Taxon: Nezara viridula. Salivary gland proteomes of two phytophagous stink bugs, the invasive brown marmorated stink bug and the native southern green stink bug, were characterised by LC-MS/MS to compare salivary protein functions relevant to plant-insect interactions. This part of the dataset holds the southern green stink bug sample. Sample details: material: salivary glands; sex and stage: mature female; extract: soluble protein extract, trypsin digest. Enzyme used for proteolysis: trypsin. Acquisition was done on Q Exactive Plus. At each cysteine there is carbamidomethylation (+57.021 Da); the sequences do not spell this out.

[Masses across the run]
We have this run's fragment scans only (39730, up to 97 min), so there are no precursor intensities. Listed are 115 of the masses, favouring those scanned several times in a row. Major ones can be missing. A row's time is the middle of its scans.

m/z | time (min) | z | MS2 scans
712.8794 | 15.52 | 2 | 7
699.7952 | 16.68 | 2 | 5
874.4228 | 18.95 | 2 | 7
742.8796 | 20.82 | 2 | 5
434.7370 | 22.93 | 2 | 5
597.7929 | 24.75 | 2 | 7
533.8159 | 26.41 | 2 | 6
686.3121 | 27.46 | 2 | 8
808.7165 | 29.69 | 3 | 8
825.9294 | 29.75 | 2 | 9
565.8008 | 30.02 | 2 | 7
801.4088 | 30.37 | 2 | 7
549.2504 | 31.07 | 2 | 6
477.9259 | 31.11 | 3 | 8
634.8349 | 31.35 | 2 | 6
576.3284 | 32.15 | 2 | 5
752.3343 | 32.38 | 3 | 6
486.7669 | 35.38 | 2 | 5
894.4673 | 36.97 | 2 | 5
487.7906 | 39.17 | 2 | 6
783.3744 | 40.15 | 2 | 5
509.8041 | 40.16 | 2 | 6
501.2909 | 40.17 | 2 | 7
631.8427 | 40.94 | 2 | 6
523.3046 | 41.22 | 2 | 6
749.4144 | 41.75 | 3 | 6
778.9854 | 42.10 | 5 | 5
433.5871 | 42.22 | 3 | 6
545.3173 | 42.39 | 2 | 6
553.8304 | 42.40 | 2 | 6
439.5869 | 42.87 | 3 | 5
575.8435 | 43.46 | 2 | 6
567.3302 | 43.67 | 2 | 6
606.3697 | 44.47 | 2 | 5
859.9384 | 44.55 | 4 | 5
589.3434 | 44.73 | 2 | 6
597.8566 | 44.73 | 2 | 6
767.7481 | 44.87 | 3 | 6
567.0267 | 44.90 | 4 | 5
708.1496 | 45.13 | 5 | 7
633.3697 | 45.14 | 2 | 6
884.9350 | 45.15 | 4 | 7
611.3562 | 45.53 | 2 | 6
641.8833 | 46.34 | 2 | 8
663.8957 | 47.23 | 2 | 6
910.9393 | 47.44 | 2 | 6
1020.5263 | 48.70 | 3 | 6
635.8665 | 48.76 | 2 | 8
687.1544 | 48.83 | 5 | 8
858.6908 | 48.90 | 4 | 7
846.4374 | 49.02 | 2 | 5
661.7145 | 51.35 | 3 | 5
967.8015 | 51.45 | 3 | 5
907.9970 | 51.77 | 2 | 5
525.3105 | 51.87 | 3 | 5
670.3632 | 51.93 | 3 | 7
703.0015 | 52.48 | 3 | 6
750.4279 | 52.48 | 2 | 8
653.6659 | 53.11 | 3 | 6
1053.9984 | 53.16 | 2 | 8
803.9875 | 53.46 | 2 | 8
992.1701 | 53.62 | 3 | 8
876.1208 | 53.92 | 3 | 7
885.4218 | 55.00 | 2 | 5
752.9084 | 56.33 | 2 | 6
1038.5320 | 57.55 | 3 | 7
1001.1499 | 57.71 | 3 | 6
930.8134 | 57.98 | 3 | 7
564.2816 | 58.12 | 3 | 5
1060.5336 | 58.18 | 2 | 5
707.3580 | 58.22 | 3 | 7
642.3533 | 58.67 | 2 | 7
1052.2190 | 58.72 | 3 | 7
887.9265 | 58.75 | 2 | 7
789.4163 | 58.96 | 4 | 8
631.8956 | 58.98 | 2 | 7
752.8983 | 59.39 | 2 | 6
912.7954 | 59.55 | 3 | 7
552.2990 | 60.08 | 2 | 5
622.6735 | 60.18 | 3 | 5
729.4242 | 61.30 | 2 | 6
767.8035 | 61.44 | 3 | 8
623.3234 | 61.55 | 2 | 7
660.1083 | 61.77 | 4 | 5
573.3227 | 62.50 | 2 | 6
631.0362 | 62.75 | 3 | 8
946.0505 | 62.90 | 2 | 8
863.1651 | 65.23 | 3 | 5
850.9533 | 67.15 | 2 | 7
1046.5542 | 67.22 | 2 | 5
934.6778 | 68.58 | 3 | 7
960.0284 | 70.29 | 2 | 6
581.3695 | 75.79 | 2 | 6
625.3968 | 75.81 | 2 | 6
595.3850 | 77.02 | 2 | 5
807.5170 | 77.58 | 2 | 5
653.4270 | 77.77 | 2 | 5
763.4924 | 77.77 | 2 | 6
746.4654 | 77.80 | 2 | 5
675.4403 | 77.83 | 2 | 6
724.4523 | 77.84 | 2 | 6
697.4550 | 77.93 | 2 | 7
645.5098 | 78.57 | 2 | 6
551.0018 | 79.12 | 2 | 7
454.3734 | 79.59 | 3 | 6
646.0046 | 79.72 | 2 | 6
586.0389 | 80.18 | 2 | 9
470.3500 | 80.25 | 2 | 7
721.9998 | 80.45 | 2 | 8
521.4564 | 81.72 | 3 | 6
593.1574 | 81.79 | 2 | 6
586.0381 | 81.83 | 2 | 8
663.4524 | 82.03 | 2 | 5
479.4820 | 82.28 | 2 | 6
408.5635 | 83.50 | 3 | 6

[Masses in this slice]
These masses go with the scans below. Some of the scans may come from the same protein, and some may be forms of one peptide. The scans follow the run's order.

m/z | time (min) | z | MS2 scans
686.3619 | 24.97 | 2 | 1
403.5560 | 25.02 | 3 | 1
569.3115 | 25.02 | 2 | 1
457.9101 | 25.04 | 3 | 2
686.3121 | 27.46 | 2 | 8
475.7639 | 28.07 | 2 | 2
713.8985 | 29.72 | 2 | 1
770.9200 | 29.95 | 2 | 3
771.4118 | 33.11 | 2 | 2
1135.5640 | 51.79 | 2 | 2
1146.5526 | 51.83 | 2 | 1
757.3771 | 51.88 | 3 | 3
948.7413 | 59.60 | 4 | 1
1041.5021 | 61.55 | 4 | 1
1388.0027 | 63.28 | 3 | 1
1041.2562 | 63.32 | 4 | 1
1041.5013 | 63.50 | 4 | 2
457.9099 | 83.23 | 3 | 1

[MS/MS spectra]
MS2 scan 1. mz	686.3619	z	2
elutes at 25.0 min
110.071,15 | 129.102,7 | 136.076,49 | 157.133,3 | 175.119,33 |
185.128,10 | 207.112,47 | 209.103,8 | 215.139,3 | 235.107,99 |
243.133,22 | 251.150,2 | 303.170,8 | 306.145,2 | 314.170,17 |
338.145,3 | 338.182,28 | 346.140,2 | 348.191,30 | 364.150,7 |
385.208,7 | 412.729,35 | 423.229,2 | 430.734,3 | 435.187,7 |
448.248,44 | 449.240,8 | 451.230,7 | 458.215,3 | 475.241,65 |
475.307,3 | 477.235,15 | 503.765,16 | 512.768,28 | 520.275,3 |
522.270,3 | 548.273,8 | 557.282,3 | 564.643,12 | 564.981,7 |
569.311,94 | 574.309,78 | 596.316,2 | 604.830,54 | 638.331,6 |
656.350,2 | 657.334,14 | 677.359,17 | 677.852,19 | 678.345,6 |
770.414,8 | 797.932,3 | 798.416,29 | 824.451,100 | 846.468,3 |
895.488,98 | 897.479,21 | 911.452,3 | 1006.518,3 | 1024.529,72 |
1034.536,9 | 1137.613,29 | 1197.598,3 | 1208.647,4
Matches:
- YALEAHLVHYR (99%)
Peak assignments: 824.451 (y6) | 235.107 (b2) | 895.488 (y7) | 569.311 (y9++) | 574.309 (y4) | 1024.529 (y8) | 475.241 (y3) | 604.830 (y10++) | 136.076 (Imm-Y) | 207.112 (a2) | 448.248 (y7++) | 412.729 (y6++) | 175.119 (y1) | 348.191 (b3) | 798.416 (b7) | 1137.613 (y9) | 338.182 (y2) | 512.768 (y8++) | 243.133 (LE internal) | 897.479 (b8) | 677.852 (parent-NH3++) | 314.170 (ALE internal) | 677.359 (parent-H2O++) | 503.765 (y8-H2O++) | 477.235 (b4) | 110.071 (Imm-H) | 185.128 (AL internal) | 1034.536 (b9) | 209.103 (AH internal) | 548.273 (b5) | 449.240 (b8++) | 770.414 (a7) | 385.208 (ALEA internal) | 451.230 (LEAH internal) | 1208.647 (y10) | 520.275 (a5) | 1006.518 (y8-H2O) | 215.139 (LE-CO internal) | 1197.598 (b10) | 338.145 (EAH internal) | 557.282 (y4-NH3) | 157.133 (AL-CO internal) | 458.215 (y3-NH3) | 596.316 (y10-NH3++) | 251.150 (HL internal)

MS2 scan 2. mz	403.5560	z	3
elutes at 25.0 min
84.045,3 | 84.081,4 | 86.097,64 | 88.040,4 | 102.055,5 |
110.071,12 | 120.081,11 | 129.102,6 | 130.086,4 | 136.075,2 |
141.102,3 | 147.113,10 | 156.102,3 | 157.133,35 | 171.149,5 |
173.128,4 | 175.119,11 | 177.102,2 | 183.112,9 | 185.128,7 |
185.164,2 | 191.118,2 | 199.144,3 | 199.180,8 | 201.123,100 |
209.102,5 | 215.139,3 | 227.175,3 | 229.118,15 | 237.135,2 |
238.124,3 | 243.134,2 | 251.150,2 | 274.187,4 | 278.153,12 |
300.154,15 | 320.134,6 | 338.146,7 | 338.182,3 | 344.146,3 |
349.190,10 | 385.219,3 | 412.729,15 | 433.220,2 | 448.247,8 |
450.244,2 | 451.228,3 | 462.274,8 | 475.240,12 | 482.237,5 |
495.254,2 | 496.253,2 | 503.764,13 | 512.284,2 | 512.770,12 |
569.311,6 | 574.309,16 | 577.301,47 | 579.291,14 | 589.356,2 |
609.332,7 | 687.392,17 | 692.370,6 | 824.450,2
Relative to scan 1, the neutral mass is about 163.06 Da lighter. Shared peaks include scan 1's y2, y3, y4, y6, y6++, y7++, y8++ and y9++. Shifted by that mass: scan 1's b3 to 185.128 (b2 here).
Matches:
- ALEAHLVHYR (99%)
Peak assignments: 86.097 (Imm-L/I) | 157.133 (a2) | 687.392 (y5) | 574.309 (y4) | 412.729 (y6++) | 503.764 (y8-H2O++) | 110.071 (Imm-H) | 512.770 (y8++) | 475.240 (y3) | 175.119 (y1) | 448.247 (y7++) | 185.128 (b2) | 338.146 (EAH internal) | 569.311 (y9++) | 320.134 (EAH-H2O internal) | 102.055 (Imm-E) | 451.228 (LEAH internal) | 84.045 (Imm-E-H2O) | 338.182 (y2) | 238.124 (y3++) | 824.450 (y6) | 136.075 (Imm-Y)

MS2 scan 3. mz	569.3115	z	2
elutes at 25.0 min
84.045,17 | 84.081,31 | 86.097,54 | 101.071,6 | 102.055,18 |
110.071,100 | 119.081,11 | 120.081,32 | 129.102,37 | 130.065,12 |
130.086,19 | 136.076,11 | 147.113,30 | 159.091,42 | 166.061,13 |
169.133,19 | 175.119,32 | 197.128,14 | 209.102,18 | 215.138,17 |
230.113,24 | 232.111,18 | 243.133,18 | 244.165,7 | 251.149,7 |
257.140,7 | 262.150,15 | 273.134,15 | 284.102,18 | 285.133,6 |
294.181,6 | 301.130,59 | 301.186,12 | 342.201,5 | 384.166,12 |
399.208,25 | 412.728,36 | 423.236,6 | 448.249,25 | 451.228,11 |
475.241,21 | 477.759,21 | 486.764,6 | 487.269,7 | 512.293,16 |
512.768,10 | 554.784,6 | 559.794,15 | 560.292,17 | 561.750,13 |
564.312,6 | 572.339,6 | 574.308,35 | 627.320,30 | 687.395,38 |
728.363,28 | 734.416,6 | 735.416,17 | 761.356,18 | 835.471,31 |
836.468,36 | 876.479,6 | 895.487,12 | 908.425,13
Relative to scan 2, the neutral mass is about 71.04 Da lighter. Shared peaks include that scan's y1, y3, y4, y5, y6++, y7++ and y8++.
Matches:
- LEAHLVHYR (99%)
Peak assignments: 110.071 (Imm-H) | 86.097 (Imm-L/I) | 687.395 (y5) | 412.728 (y6++) | 574.308 (y4) | 175.119 (y1) | 448.249 (y7++) | 475.241 (y3) | 102.055 (Imm-E) | 243.133 (b2) | 84.045 (Imm-E-H2O) | 215.138 (a2) | 895.487 (y7) | 451.228 (b4) | 136.076 (Imm-Y) | 512.768 (y8++) | 564.312 (b5) | 423.236 (a4)

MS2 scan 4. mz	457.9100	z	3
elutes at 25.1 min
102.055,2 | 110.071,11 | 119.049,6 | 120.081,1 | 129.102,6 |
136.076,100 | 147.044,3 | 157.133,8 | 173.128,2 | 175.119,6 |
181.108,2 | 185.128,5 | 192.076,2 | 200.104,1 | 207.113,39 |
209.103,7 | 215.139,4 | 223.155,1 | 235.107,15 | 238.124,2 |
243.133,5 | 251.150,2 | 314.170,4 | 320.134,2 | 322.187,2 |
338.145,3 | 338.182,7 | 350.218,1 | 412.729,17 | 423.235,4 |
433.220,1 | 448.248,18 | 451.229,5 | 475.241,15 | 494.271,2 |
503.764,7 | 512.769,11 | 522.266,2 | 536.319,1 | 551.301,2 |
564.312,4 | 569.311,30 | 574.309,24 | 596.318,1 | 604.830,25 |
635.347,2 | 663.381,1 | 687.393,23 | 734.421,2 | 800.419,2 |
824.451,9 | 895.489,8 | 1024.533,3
The same neutral mass as scan 1, in a different charge state and at about the same time. The peaks in common include scan 1's y6, y6++, y7, y7++, y8, y8++, y9++ and y10++.
Matches:
- YALEAHLVHYR (99%)
Peak assignments: 136.076 (Imm-Y) | 207.113 (a2) | 569.311 (y9++) | 604.830 (y10++) | 574.309 (y4) | 687.393 (y5) | 448.248 (y7++) | 412.729 (y6++) | 475.241 (y3) | 235.107 (b2) | 512.769 (y8++) | 110.071 (Imm-H) | 824.451 (y6) | 895.489 (y7) | 157.133 (AL-CO internal) | 209.103 (AH internal) | 503.764 (y8-H2O++) | 338.182 (y2) | 175.119 (y1) | 185.128 (AL internal) | 451.229 (LEAH internal) | 243.133 (LE internal) | 215.139 (LE-CO internal) | 314.170 (ALE internal) | 1024.533 (y8) | 338.145 (EAH internal) | 322.187 (AHL internal) | 320.134 (EAH-H2O internal) | 181.108 (AH-CO internal) | 251.150 (HL internal) | 102.055 (Imm-E) | 238.124 (y3++) | 223.155 (HL-CO internal) | 596.318 (y10-NH3++) | 350.218 (HLV internal)

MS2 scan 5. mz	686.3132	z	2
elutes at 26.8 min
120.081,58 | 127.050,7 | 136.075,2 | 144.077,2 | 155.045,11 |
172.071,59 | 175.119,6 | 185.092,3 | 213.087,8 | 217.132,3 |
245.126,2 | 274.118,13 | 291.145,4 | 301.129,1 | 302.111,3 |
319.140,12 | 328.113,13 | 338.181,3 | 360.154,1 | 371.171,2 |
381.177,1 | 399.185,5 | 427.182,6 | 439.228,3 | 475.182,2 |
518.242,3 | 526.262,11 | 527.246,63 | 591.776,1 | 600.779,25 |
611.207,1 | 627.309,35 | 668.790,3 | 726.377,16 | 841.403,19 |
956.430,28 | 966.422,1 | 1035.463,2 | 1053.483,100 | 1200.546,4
Matches:
- GNFPDDVTSTYR (99%)
Peak assignments: 1053.483 (y9) | 527.246 (y9++) | 172.071 (b2) | 120.081 (Imm-F) | 627.309 (y5) | 956.430 (y8) | 600.779 (y10++) | 841.403 (y7) | 726.377 (y6) | 328.113 (PDD internal) | 319.140 (b3) | 155.045 (b2-NH3) | 526.262 (y4) | 213.087 (PD internal) | 427.182 (PDDV internal) | 175.119 (y1) | 1200.546 (y10) | 291.145 (a3) | 439.228 (y3) | 518.242 (y9-H2O++) | 338.181 (y2) | 185.092 (PD-CO internal) | 302.111 (b3-NH3) | 217.132 (FP-CO internal) | 136.075 (Imm-Y) | 245.126 (FP internal) | 1035.463 (y9-H2O) | 475.182 (FPDD internal) | 144.077 (a2) | 591.776 (y10-H2O++) | 301.129 (b3-H2O) | 360.154 (FPD internal)

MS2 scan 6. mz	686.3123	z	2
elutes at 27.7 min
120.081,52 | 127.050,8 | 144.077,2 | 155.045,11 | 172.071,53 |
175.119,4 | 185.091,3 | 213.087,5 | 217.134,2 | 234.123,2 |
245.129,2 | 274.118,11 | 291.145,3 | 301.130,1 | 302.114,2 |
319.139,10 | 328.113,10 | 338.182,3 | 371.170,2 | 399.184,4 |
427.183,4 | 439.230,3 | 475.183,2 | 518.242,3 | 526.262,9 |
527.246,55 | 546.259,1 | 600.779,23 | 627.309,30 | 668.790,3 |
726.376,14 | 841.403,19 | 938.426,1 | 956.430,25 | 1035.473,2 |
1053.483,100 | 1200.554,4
Same precursor as scan 5. The peaks in common include that scan's y5, y6, y7, y8, y9, y9++, y10 and y10++.
Matches:
- GNFPDDVTSTYR (99%)
Peak assignments: 1053.483 (y9) | 527.246 (y9++) | 172.071 (b2) | 120.081 (Imm-F) | 627.309 (y5) | 956.430 (y8) | 600.779 (y10++) | 841.403 (y7) | 726.376 (y6) | 155.045 (b2-NH3) | 319.139 (b3) | 328.113 (PDD internal) | 526.262 (y4) | 213.087 (PD internal) | 427.183 (PDDV internal) | 1200.554 (y10) | 175.119 (y1) | 518.242 (y9-H2O++) | 291.145 (a3) | 185.091 (PD-CO internal) | 439.230 (y3) | 338.182 (y2) | 302.114 (b3-NH3) | 1035.473 (y9-H2O) | 217.134 (FP-CO internal) | 245.129 (FP internal) | 475.183 (FPDD internal) | 144.077 (a2) | 301.130 (b3-H2O) | 938.426 (y8-H2O)

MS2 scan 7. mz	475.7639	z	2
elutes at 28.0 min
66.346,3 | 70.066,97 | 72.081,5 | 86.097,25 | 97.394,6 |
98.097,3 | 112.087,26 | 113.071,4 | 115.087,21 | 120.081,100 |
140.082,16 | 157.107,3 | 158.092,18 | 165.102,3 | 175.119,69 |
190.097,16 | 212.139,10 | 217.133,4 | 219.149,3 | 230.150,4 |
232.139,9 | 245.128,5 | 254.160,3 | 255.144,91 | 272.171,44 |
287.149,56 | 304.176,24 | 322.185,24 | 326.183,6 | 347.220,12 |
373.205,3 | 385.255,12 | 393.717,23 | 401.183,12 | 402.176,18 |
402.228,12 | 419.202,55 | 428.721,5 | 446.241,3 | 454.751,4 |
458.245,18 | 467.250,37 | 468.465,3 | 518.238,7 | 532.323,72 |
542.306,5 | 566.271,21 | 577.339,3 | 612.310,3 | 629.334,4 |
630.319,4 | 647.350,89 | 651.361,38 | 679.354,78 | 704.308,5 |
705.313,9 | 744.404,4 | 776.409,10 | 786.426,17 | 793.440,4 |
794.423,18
Matches:
- FRDFLPR (99%)
Peak assignments: 120.081 (Imm-F) | 70.066 (Imm-P) | 255.144 (y2-NH3) | 647.350 (y5) | 679.354 (b5) | 532.323 (y4) | 175.119 (y1) | 287.149 (b2-NH3) | 419.202 (b3) | 272.171 (y2) | 651.361 (a5) | 467.250 (parent-NH3++) | 112.087 (Imm-R-NH3) | 86.097 (Imm-L/I) | 304.176 (b2) | 393.717 (y6-NH3++) | 566.271 (b4) | 158.092 (y1-NH3) | 402.176 (b3-NH3) | 786.426 (y6-NH3) | 402.228 (y6++) | 385.255 (y3) | 776.409 (b6) | 629.334 (y5-H2O) | 630.319 (y5-NH3) | 254.160 (y2-H2O) | 157.107 (y1-H2O)

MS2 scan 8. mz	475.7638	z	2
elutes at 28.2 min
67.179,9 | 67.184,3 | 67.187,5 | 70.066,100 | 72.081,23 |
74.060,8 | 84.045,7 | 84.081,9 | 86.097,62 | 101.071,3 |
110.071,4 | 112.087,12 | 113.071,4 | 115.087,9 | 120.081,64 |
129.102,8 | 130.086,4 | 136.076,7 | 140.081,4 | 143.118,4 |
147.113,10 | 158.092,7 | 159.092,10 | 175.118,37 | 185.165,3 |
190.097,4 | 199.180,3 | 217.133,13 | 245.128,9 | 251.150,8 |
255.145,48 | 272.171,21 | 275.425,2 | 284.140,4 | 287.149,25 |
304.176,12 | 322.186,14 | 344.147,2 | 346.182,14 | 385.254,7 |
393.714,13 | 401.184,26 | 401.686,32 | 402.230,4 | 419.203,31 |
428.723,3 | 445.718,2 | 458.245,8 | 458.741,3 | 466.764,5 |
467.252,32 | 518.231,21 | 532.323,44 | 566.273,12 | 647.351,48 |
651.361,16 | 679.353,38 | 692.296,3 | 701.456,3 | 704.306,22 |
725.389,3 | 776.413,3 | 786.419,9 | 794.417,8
The same precursor as scan 7 and at about the same time. Shared peaks include that scan's b5, b6, y1, y2, y3, y4, y5 and y6++.
Matches:
- FRDFLPR (99%)
Peak assignments: 70.066 (Imm-P) | 120.081 (Imm-F) | 86.097 (Imm-L/I) | 255.145 (y2-NH3) | 647.351 (y5) | 532.323 (y4) | 679.353 (b5) | 175.118 (y1) | 467.252 (parent-NH3++) | 419.203 (b3) | 287.149 (b2-NH3) | 272.171 (y2) | 651.361 (a5) | 393.714 (y6-NH3++) | 566.273 (b4) | 112.087 (Imm-R-NH3) | 304.176 (b2) | 786.419 (y6-NH3) | 385.254 (y3) | 158.092 (y1-NH3) | 402.230 (y6++) | 776.413 (b6)

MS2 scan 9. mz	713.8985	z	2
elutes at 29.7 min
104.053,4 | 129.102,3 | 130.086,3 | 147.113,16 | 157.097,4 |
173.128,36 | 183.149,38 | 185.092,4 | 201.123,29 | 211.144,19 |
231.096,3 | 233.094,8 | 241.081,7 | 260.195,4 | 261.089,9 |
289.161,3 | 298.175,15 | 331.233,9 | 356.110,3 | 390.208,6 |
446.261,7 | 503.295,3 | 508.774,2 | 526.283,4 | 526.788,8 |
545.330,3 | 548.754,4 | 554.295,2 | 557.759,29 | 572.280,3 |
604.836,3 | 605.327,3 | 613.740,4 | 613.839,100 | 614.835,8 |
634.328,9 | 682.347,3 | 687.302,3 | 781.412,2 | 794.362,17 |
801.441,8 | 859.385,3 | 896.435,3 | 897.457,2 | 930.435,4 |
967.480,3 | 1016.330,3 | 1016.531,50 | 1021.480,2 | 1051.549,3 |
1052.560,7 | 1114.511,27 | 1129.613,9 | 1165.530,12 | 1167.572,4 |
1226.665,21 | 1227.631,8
Matches:
- SLPISQQQVDAIK (99%)
Peak assignments: 613.839 (y11++) | 1016.531 (y9) | 183.149 (LP-CO internal) | 173.128 (a2) | 201.123 (b2) | 1226.665 (y11) | 211.144 (LP internal) | 147.113 (y1) | 298.175 (b3) | 1129.613 (y10) | 331.233 (y3) | 801.441 (y7) | 446.261 (y4) | 260.195 (y2) | 130.086 (y1-NH3) | 604.836 (y11-H2O++) | 129.102 (y1-H2O) | 682.347 (PISQQQ internal) | 545.330 (y5) | 605.327 (y11-NH3++) | 554.295 (PISQQ internal) | 508.774 (y9++)

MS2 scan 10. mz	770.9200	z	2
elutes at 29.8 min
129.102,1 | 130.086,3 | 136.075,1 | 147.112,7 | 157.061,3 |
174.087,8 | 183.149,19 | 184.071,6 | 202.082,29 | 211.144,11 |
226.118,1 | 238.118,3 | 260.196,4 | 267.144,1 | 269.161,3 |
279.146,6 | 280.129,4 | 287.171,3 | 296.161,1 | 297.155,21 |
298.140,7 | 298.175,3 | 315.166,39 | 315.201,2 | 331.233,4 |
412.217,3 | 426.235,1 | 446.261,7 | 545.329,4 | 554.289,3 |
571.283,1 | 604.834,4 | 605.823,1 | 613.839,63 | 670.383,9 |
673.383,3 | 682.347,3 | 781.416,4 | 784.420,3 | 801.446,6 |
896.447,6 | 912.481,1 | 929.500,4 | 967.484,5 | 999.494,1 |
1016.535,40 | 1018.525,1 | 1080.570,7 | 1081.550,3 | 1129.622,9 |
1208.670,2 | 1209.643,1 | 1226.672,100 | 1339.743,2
Relative to scan 9, this peptide measures about 114.04 Da heavier. The peaks in common include that scan's y3, y4, y5, y7, y9, y10, y11 and y11++. Shifted by that mass: scan 9's b2 to 315.166 (b3 here), b3 to 412.217 (b4 here).
Matches:
- NSLPISQQQVDAIK (99%)
Peak assignments: 1226.672 (y11) | 613.839 (y11++) | 1016.535 (y9) | 315.166 (b3) | 202.082 (b2) | 297.155 (b3-H2O) | 183.149 (LP-CO internal) | 211.144 (LP internal) | 670.383 (y12++) | 1129.622 (y10) | 174.087 (a2) | 298.140 (b3-NH3) | 446.261 (y4) | 147.112 (y1) | 801.446 (y7) | 184.071 (b2-H2O) | 604.834 (y11-H2O++) | 929.500 (y8) | 331.233 (y3) | 545.329 (y5) | 260.196 (y2) | 673.383 (y6) | 412.217 (b4) | 682.347 (PISQQQ internal) | 554.289 (PISQQ internal) | 298.175 (SLP internal) | 130.086 (y1-NH3) | 784.420 (y7-NH3) | 287.171 (a3) | 1208.670 (y11-H2O) | 1339.743 (y12) | 426.235 (PISQ internal) | 1209.643 (y11-NH3) | 129.102 (y1-H2O) | 912.481 (y8-NH3)

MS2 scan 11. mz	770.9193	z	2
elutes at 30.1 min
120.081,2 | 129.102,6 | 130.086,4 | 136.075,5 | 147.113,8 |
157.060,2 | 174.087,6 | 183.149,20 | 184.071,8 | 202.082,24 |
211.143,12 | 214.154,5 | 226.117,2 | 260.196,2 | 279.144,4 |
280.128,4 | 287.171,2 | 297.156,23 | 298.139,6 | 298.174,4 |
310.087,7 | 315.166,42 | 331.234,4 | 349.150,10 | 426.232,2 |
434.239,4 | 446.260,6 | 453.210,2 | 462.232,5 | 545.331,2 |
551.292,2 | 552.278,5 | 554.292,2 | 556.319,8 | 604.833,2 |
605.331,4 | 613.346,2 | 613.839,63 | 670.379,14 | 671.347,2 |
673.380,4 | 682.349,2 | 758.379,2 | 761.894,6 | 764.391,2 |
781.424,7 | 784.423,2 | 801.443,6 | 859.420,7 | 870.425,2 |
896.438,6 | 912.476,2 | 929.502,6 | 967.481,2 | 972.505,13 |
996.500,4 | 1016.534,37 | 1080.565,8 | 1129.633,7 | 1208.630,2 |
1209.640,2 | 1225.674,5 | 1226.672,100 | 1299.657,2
Same precursor as scan 10 and at about the same time. The peaks in common include scan 10's y5, y6, y7, y8, y9, y11, y11++ and y12++.
Matches:
- NSLPISQQQVDAIK (99%)
Peak assignments: 1226.672 (y11) | 613.839 (y11++) | 315.166 (b3) | 1016.534 (y9) | 202.082 (b2) | 297.156 (b3-H2O) | 183.149 (LP-CO internal) | 670.379 (y12++) | 211.143 (LP internal) | 184.071 (b2-H2O) | 147.113 (y1) | 174.087 (a2) | 801.443 (y7) | 298.139 (b3-NH3) | 129.102 (y1-H2O) | 929.502 (y8) | 446.260 (y4) | 130.086 (y1-NH3) | 605.331 (y11-NH3++) | 996.500 (b9) | 298.174 (SLP internal) | 331.234 (y3) | 673.380 (y6) | 426.232 (PISQ internal) | 784.423 (y7-NH3) | 604.833 (y11-H2O++) | 554.292 (PISQQ internal) | 260.196 (y2) | 1209.640 (y11-NH3) | 682.349 (PISQQQ internal) | 545.331 (y5) | 287.171 (a3) | 912.476 (y8-NH3)

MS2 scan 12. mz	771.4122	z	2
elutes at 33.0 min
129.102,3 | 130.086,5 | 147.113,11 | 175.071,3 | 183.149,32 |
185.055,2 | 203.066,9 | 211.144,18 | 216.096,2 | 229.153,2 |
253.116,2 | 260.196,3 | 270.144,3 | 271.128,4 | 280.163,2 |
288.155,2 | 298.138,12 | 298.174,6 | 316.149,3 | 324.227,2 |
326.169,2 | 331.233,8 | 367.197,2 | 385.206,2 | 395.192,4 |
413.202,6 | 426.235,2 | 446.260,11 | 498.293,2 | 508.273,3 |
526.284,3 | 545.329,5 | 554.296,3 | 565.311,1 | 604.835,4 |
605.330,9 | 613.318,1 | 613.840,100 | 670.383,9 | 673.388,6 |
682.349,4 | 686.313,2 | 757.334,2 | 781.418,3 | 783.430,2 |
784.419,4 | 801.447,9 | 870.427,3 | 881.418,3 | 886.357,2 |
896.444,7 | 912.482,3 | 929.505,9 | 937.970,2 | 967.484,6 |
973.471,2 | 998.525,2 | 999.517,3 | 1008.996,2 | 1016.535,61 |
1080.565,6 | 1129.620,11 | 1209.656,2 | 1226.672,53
Compared with scan 10, the neutral mass is about 0.98 Da heavier. Recurring here: that scan's y6, y7, y8, y9, y10, y11, y11++ and y12++. Shifted by that mass: that scan's b2 to 203.066, b3 to 316.149, b4 to 413.202.
Matches:
- N(deam)SLPISQQQVDAIK (99%)
Peak assignments: 613.840 (y11++) | 1016.535 (y9) | 1226.672 (y11) | 183.149 (LP-CO internal) | 211.144 (LP internal) | 298.138 (b3-H2O) | 147.113 (y1) | 1129.620 (y10) | 446.260 (y4) | 203.066 (b2) | 605.330 (y11-NH3++) | 670.383 (y12++) | 801.447 (y7) | 929.505 (y8) | 331.233 (y3) | 413.202 (b4) | 673.388 (y6) | 298.174 (SLP internal) | 545.329 (y5) | 130.086 (y1-NH3) | 395.192 (b4-H2O) | 784.419 (y7-NH3) | 604.835 (y11-H2O++) | 682.349 (PISQQQ internal) | 260.196 (y2) | 912.482 (y8-NH3) | 526.284 (b5) | 999.517 (y9-NH3) | 316.149 (b3) | 508.273 (b5-H2O) | 129.102 (y1-H2O) | 554.296 (PISQQ internal) | 175.071 (a2) | 498.293 (a5) | 1209.656 (y11-NH3) | 426.235 (PISQ internal) | 288.155 (a3) | 280.163 (SLP-H2O internal) | 185.055 (b2-H2O) | 783.430 (y7-H2O) | 385.206 (a4) | 216.096 (SQ internal) | 998.525 (y9-H2O) | 324.227 (LPI internal) | 565.311 (y10++) | 613.318 (b6)

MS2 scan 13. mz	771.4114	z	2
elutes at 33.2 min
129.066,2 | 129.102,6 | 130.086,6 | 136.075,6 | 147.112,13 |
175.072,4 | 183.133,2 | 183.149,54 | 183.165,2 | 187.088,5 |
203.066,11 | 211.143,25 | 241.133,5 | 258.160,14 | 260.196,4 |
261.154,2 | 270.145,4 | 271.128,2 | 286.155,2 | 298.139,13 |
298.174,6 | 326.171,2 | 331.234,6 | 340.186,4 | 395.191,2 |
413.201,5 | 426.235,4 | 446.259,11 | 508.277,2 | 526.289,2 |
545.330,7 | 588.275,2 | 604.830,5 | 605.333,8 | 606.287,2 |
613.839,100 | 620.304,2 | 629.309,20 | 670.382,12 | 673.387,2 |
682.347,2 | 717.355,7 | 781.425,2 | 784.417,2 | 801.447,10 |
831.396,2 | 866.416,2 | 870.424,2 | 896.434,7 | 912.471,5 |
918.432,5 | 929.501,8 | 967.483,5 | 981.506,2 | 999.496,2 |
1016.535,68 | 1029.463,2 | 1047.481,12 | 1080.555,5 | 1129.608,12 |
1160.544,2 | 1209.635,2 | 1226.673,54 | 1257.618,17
The same precursor as scan 12 and at about the same time. Shared peaks include scan 12's y6, y7, y8, y9, y10, y11, y11++ and y12++.
Matches:
- N(deam)SLPISQQQVDAIK (99%)
Peak assignments: 613.839 (y11++) | 1016.535 (y9) | 1226.673 (y11) | 183.149 (LP-CO internal) | 211.143 (LP internal) | 298.139 (b3-H2O) | 147.112 (y1) | 670.382 (y12++) | 1129.608 (y10) | 203.066 (b2) | 446.259 (y4) | 801.447 (y7) | 929.501 (y8) | 605.333 (y11-NH3++) | 545.330 (y5) | 331.234 (y3) | 129.102 (y1-H2O) | 298.174 (SLP internal) | 130.086 (y1-NH3) | 912.471 (y8-NH3) | 413.201 (b4) | 604.830 (y11-H2O++) | 260.196 (y2) | 426.235 (PISQ internal) | 175.072 (a2) | 673.387 (y6) | 784.417 (y7-NH3) | 395.191 (b4-H2O) | 682.347 (PISQQQ internal) | 1209.635 (y11-NH3) | 526.289 (b5) | 508.277 (b5-H2O)

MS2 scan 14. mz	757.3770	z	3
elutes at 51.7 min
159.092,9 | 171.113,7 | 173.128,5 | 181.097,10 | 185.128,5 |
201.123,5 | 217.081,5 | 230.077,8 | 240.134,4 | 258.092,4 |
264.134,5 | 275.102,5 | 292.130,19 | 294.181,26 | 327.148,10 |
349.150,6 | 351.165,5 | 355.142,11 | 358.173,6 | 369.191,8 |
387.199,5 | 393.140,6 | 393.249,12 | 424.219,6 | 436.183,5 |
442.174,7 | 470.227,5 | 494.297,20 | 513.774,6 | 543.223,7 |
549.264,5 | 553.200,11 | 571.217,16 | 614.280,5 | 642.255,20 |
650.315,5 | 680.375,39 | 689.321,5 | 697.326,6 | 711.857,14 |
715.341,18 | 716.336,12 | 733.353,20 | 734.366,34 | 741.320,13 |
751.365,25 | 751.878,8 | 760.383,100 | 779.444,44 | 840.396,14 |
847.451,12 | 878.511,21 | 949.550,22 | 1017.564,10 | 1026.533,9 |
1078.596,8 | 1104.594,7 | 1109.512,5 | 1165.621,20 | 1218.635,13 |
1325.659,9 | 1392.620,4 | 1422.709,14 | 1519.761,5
Matches:
- YQGSLTTPPCSEAVVWTVFK (99%)
Peak assignments: 760.383 (y13++) | 779.444 (y6) | 680.375 (y5) | 294.181 (y2) | 751.365 (b7) | 949.550 (y8) | 878.511 (y7) | 642.255 (PPCSEA internal) | 733.353 (b7-H2O) | 1165.621 (y10) | 494.297 (y4) | 292.130 (b2) | 571.217 (PPCSE internal) | 711.857 (y12++) | 1422.709 (y12) | 393.249 (y3) | 355.142 (PPC internal) | 1325.659 (y11) | 159.092 (Imm-W) | 1078.596 (y9) | 751.878 (y13-NH3++) | 171.113 (AV internal) | 442.174 (PPCS internal) | 349.150 (b3) | 549.264 (b5) | 650.315 (b6) | 1519.761 (y13) | 173.128 (SL-CO internal) | 264.134 (a2) | 201.123 (SL internal) | 217.081 (SE internal) | 436.183 (b4) | 275.102 (b2-NH3) | 258.092 (PC internal) | 1392.620 (b13)

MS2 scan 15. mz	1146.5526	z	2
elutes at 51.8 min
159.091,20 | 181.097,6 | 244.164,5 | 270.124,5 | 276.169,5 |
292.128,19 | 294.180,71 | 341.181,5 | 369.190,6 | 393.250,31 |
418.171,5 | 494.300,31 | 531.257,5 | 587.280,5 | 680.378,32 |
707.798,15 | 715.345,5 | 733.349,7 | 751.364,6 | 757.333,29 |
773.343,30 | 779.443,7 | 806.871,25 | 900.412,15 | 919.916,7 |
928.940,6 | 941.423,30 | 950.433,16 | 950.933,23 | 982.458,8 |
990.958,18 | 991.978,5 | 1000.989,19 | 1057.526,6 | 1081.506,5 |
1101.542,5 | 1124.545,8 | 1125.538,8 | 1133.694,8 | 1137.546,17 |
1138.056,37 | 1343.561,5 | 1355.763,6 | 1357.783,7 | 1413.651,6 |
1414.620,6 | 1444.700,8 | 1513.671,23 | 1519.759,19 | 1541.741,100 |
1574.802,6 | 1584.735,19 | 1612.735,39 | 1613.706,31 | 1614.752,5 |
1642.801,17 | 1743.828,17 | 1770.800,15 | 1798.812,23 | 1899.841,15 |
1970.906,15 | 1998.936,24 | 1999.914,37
Against scan 14, the neutral mass is about 21.98 Da heavier. Recurring here: that scan's b2, b7, y2, y3, y4, y5 and y6. Moved by the same mass: that scan's b13 to 1414.620, y12 to 1444.700, y13 to 1541.741.
Matches:
- YQGSLTTPPCSEAVVWTVFK, carrying a sodium ion in place of a proton (+21.982 Da) at an undetermined site (90%)
Peak assignments: 1541.741 (y13) | 294.180 (y2) | 1612.735 (b15) | 1138.056 (parent-NH3++) | 680.378 (y5) | 494.300 (y4) | 393.250 (y3) | 1998.936 (b18) | 1513.671 (b14) | 1798.812 (b16) | 159.091 (Imm-W) | 1000.989 (y18++) | 1584.735 (a15) | 292.128 (b2) | 1137.546 (parent-H2O++) | 1743.828 (y15) | 1642.801 (y14) | 1899.841 (b17) | 1444.700 (y12) | 733.349 (b7-H2O) | 779.443 (y6) | 1414.620 (b13) | 751.364 (b7) | 276.169 (y2-H2O) | 418.171 (b4-H2O) | 1343.561 (b12) | 991.978 (y18-H2O++) | 531.257 (b5-H2O)

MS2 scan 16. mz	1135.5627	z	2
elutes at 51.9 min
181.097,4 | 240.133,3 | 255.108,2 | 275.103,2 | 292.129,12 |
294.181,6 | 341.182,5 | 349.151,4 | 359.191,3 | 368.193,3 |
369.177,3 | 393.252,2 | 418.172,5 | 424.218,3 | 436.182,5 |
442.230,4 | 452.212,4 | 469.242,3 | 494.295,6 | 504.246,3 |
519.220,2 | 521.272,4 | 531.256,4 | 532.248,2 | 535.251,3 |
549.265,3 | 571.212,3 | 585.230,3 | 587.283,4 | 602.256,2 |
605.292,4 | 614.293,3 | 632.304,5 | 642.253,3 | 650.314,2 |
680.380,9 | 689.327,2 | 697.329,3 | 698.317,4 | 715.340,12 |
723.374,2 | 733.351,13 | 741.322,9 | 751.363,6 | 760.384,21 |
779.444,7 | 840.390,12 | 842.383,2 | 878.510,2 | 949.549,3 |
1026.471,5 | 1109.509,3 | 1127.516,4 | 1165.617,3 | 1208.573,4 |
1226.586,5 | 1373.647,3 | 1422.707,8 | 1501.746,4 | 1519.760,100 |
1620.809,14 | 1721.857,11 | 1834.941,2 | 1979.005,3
The same neutral mass as scan 14, at another charge and at about the same time. The peaks in common include scan 14's y5, y6, y7, y8, y10, y12, y13 and y13++.
Matches:
- YQGSLTTPPCSEAVVWTVFK (99%)
Peak assignments: 1519.760 (y13) | 760.384 (y13++) | 1620.809 (y14) | 733.351 (b7-H2O) | 292.129 (b2) | 1721.857 (y15) | 680.380 (y5) | 1422.707 (y12) | 779.444 (y6) | 751.363 (b7) | 294.181 (y2) | 494.295 (y4) | 632.304 (b6-H2O) | 436.182 (b4) | 418.172 (b4-H2O) | 531.256 (b5-H2O) | 521.272 (a5) | 349.151 (b3) | 1501.746 (y13-H2O) | 549.265 (b5) | 642.253 (PPCSEA internal) | 1165.617 (y10) | 359.191 (GSLT internal) | 949.549 (y8) | 1979.005 (y18) | 393.252 (y3) | 1834.941 (y16) | 650.314 (b6) | 878.510 (y7) | 275.103 (b2-NH3)

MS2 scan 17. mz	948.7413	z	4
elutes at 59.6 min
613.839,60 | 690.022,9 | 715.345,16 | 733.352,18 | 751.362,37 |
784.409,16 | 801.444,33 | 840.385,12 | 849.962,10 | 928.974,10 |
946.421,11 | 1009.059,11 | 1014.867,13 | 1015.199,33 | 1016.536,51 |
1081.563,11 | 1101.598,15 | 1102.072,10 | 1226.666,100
Compared with scan 10, the neutral mass is about 2251.11 Da heavier. The peaks in common include that scan's y7, y9, y11 and y11++.
Matches:
- YQGSLTTPPCSEAVVWTVFKNSLPISQQQVDAIK (60%)
- anything else (40%)
Peak assignments: 1226.666 (y11) | 613.839 (y11++) | 1016.536 (y9) | 751.362 (b7) | 801.444 (y7) | 733.352 (b7-H2O) | 1101.598 (y19++)

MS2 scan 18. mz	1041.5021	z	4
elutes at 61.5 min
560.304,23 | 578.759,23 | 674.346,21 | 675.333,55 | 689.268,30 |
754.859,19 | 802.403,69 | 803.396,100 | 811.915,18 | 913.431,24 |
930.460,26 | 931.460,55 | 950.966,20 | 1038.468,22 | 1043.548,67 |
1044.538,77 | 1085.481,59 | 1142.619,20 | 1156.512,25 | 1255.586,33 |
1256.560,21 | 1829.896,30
Matches:
- TDAATNDPEGIAVLGTLYCEATANSNLEQVLQGANGEQVK with an M+1 precursor (80%)
- TDAATNDPEGIAVLGTLYCEATANSN(deam)LEQVLQGANGEQVK (5%)
- anything else (15%)
Peak assignments (best match): 802.403 (y8) | 1043.548 (y10) | 1085.481 (b11) | 931.460 (y9 isotope) | 1255.586 (b13) | 689.268 (b7) | 930.460 (y9) | 1156.512 (b12) | 913.431 (y9-NH3) | 560.304 (y5) | 674.346 (y6) | 1142.619 (y11)

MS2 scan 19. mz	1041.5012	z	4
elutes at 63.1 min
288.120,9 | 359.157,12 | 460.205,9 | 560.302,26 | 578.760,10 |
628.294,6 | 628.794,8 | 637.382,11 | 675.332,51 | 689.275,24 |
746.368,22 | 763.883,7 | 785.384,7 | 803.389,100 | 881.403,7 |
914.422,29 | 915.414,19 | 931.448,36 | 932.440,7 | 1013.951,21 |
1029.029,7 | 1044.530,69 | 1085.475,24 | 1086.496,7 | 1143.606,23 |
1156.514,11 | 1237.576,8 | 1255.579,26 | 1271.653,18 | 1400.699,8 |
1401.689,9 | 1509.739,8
Matches:
- TDAATNDPEGIAVLGTLYCEATANSNLEQVLQGAN(deam)GEQVK (90%)
Peak assignments: 803.389 (y8) | 1044.530 (y10) | 675.332 (y6) | 931.448 (y9) | 914.422 (y9-NH3) | 560.302 (y5) | 1255.579 (b13) | 689.275 (b7) | 1085.475 (b11) | 1143.606 (y11) | 746.368 (y7) | 1271.653 (y12) | 359.157 (b4) | 1156.514 (b12) | 288.120 (b3) | 460.205 (b5) | 1237.576 (b13-H2O) | 1400.699 (y13) | 785.384 (y8-H2O)

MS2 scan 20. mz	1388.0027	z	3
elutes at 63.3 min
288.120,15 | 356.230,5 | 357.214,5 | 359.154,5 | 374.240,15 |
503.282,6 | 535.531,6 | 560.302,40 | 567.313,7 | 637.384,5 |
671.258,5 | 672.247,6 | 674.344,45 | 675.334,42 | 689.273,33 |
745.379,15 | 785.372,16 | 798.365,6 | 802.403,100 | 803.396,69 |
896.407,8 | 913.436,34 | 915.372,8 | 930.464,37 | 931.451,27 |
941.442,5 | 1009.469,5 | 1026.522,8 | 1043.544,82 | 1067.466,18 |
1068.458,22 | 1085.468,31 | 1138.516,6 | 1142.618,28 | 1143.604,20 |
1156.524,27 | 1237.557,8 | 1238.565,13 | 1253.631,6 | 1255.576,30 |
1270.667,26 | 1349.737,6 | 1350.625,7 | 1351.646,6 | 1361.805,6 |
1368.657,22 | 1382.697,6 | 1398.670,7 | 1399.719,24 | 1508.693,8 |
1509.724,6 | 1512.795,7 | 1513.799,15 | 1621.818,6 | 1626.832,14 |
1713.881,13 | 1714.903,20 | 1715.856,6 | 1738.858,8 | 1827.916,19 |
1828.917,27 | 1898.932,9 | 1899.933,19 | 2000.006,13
Relative to scan 19, the neutral mass is about 0.99 Da lighter. Shared peaks include that scan's b3, b4, b7, b11, b12, b13 and y5. Moved by the same mass: scan 19's y6 to 674.344, y7 to 745.379, y8 to 802.403, y9 to 930.464, y10 to 1043.544.
Matches:
- TDAATNDPEGIAVLGTLYCEATANSNLEQVLQGANGEQVK (99%)
Peak assignments: 802.403 (y8) | 1043.544 (y10) | 674.344 (y6) | 560.302 (y5) | 930.464 (y9) | 913.436 (y9-NH3) | 689.273 (b7) | 1085.468 (b11) | 1255.576 (b13) | 1142.618 (y11) | 1156.524 (b12) | 1828.917 (y17 isotope) | 1270.667 (y12) | 1399.719 (y13) | 1368.657 (b14) | 1068.458 (b11-NH3) | 1827.916 (y17) | 1899.933 (y18 isotope) | 1067.466 (b11-H2O) | 785.372 (y8-NH3) | 374.240 (y3) | 288.120 (b3) | 745.379 (y7) | 1626.832 (y15) | 1713.881 (y16) | 1238.565 (b13-NH3) | 2000.006 (y19) | 1898.932 (y18) | 915.372 (b9) | 1237.557 (b13-H2O) | 1026.522 (y10-NH3) | 1508.693 (b16-H2O) | 1512.795 (y14) | 567.313 (PEGIAV internal) | 1351.646 (b14-NH3) | 1138.516 (b12-H2O) | 1509.724 (b16-NH3) | 503.282 (y4) | 672.247 (b7-NH3) | 1621.818 (b17-H2O) | 1382.697 (y13-NH3) | 1253.631 (y12-NH3) | 359.154 (b4) | 357.214 (y3-NH3) | 671.258 (b7-H2O) | 356.230 (y3-H2O)

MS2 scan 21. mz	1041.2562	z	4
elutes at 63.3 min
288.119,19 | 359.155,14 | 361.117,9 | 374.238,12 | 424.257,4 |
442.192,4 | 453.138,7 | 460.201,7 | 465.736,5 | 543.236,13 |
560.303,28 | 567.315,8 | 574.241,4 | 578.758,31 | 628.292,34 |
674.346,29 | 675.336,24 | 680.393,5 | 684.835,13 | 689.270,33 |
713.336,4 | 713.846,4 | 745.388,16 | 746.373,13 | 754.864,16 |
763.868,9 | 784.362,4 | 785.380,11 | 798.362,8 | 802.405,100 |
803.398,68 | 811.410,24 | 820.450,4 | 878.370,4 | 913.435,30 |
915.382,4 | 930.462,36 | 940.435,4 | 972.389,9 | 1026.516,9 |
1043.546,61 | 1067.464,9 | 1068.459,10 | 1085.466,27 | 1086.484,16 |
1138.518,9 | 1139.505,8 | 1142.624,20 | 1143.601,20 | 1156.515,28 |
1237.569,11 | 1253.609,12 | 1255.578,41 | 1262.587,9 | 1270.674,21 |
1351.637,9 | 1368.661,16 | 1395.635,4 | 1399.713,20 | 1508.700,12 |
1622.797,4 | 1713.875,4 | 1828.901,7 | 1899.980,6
The same neutral mass as scan 20, at another charge and at about the same time. Recurring here: scan 20's y7, y8, y9, y10, y11, y12, y13 and y16.
Matches:
- TDAATNDPEGIAVLGTLYCEATANSNLEQVLQGANGEQVK (99%)
Peak assignments: 802.405 (y8) | 1043.546 (y10) | 1255.578 (b13) | 930.462 (y9) | 689.270 (b7) | 913.435 (y9-NH3) | 674.346 (y6) | 560.303 (y5) | 1156.515 (b12) | 1085.466 (b11) | 1270.674 (y12) | 1142.624 (y11) | 1399.713 (y13) | 288.119 (b3) | 745.388 (y7) | 1368.661 (b14) | 359.155 (b4) | 374.238 (y3) | 1237.569 (b13-H2O) | 785.380 (y8-NH3) | 1068.459 (b11-H2O isotope) | 1067.464 (b11-H2O) | 1026.516 (y10-NH3) | 972.389 (b10) | 361.117 (CEA internal) | 1351.637 (b14-NH3) | 567.315 (PEGIAV internal) | 460.201 (b5) | 465.736 (y9++) | 442.192 (b5-H2O) | 1622.797 (b17-NH3) | 1713.875 (y16) | 574.241 (b6)

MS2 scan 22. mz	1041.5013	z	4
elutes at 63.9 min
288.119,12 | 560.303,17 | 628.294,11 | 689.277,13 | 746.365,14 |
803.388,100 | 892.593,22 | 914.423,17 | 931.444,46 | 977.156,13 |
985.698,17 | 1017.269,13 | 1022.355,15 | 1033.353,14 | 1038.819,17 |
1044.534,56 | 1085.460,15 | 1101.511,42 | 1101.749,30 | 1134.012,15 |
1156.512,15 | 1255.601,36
Same precursor as scan 19. Shared peaks include scan 19's b11, b12, b13, y5, y7, y8, y9 and y10.
Matches:
- TDAATNDPEGIAVLGTLYCEATANSNLEQVLQGAN(deam)GEQVK (85%)
- anything else (15%)
Peak assignments: 803.388 (y8) | 1044.534 (y10) | 931.444 (y9) | 1255.601 (b13) | 914.423 (y9-NH3) | 560.303 (y5) | 1085.460 (b11) | 1156.512 (b12) | 746.365 (y7) | 689.277 (b7) | 288.119 (b3)

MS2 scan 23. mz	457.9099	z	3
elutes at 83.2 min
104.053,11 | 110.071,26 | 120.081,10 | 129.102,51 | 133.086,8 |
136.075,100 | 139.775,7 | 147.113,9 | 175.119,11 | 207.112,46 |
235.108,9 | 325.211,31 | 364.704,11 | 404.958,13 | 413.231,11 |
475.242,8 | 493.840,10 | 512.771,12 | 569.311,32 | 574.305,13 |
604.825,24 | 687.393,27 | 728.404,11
Same precursor as scan 4, but 58 min later. The peaks in common include that scan's b2, y1, y3, y4, y5, y8++, y9++ and y10++.
Matches:
- YALEAHLVHYR (99%)
Peak assignments: 136.075 (Imm-Y) | 207.112 (a2) | 569.311 (y9++) | 687.393 (y5) | 110.071 (Imm-H) | 604.825 (y10++) | 574.305 (y4) | 512.771 (y8++) | 175.119 (y1) | 235.108 (b2) | 475.242 (y3)

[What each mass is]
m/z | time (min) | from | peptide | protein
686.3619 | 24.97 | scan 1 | YALEAHLVHYR | Carbonic anhydrase (A0A9P0E6A7)
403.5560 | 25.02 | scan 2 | ALEAHLVHYR | Carbonic anhydrase (A0A9P0E6A7)
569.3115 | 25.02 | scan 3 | LEAHLVHYR | Carbonic anhydrase (A0A9P0E6A7)
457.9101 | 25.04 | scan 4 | YALEAHLVHYR | Carbonic anhydrase (A0A9P0E6A7)
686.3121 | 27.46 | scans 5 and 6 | GNFPDDVTSTYR | Carbonic anhydrase (A0A9P0E6A7)
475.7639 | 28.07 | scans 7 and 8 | FRDFLPR | Carbonic anhydrase (A0A9P0E6A7)
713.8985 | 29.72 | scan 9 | SLPISQQQVDAIK | Carbonic anhydrase (A0A9P0E6A7)
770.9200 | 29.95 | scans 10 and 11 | NSLPISQQQVDAIK | Carbonic anhydrase (A0A9P0E6A7)
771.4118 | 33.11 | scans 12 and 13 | N(deam)SLPISQQQVDAIK | Carbonic anhydrase (A0A9P0E6A7)
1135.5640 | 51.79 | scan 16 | YQGSLTTPPCSEAVVWTVFK | Carbonic anhydrase (A0A9P0E6A7)
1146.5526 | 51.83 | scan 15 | YQGSLTTPPCSEAVVWTVFK plus a sodium ion in place of a proton (+21.982 Da), site not determined | Carbonic anhydrase (A0A9P0E6A7)
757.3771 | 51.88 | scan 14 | YQGSLTTPPCSEAVVWTVFK | Carbonic anhydrase (A0A9P0E6A7)
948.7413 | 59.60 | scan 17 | YQGSLTTPPCSEAVVWTVFKNSLPISQQQVDAIK (uncertain) | Carbonic anhydrase (A0A9P0E6A7), if the peptide is right
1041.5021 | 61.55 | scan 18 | TDAATNDPEGIAVLGTLYCEATANSNLEQVLQGANGEQVK with an M+1 precursor (uncertain) | Carbonic anhydrase (A0A9P0E6A7)
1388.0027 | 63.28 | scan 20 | TDAATNDPEGIAVLGTLYCEATANSNLEQVLQGANGEQVK | Carbonic anhydrase (A0A9P0E6A7)
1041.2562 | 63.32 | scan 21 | TDAATNDPEGIAVLGTLYCEATANSNLEQVLQGANGEQVK | Carbonic anhydrase (A0A9P0E6A7)
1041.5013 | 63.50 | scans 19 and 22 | TDAATNDPEGIAVLGTLYCEATANSNLEQVLQGAN(deam)GEQVK | Carbonic anhydrase (A0A9P0E6A7)
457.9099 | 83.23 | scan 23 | YALEAHLVHYR | Carbonic anhydrase (A0A9P0E6A7)

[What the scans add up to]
- Scans 1, 2, 3, 4, 5, 6, 7, 8, 9, 10, 11, 12, 13, 14, 15, 16, 18, 19, 20, 21, 22 and 23: 9 peptides of Carbonic anhydrase (NEZAVI_LOCUS622, A0A9P0E6A7). These scans cover residues 123-133, 140-179, 182-188 and 195-240 of its 274 residues. Scan 17 may belong here too.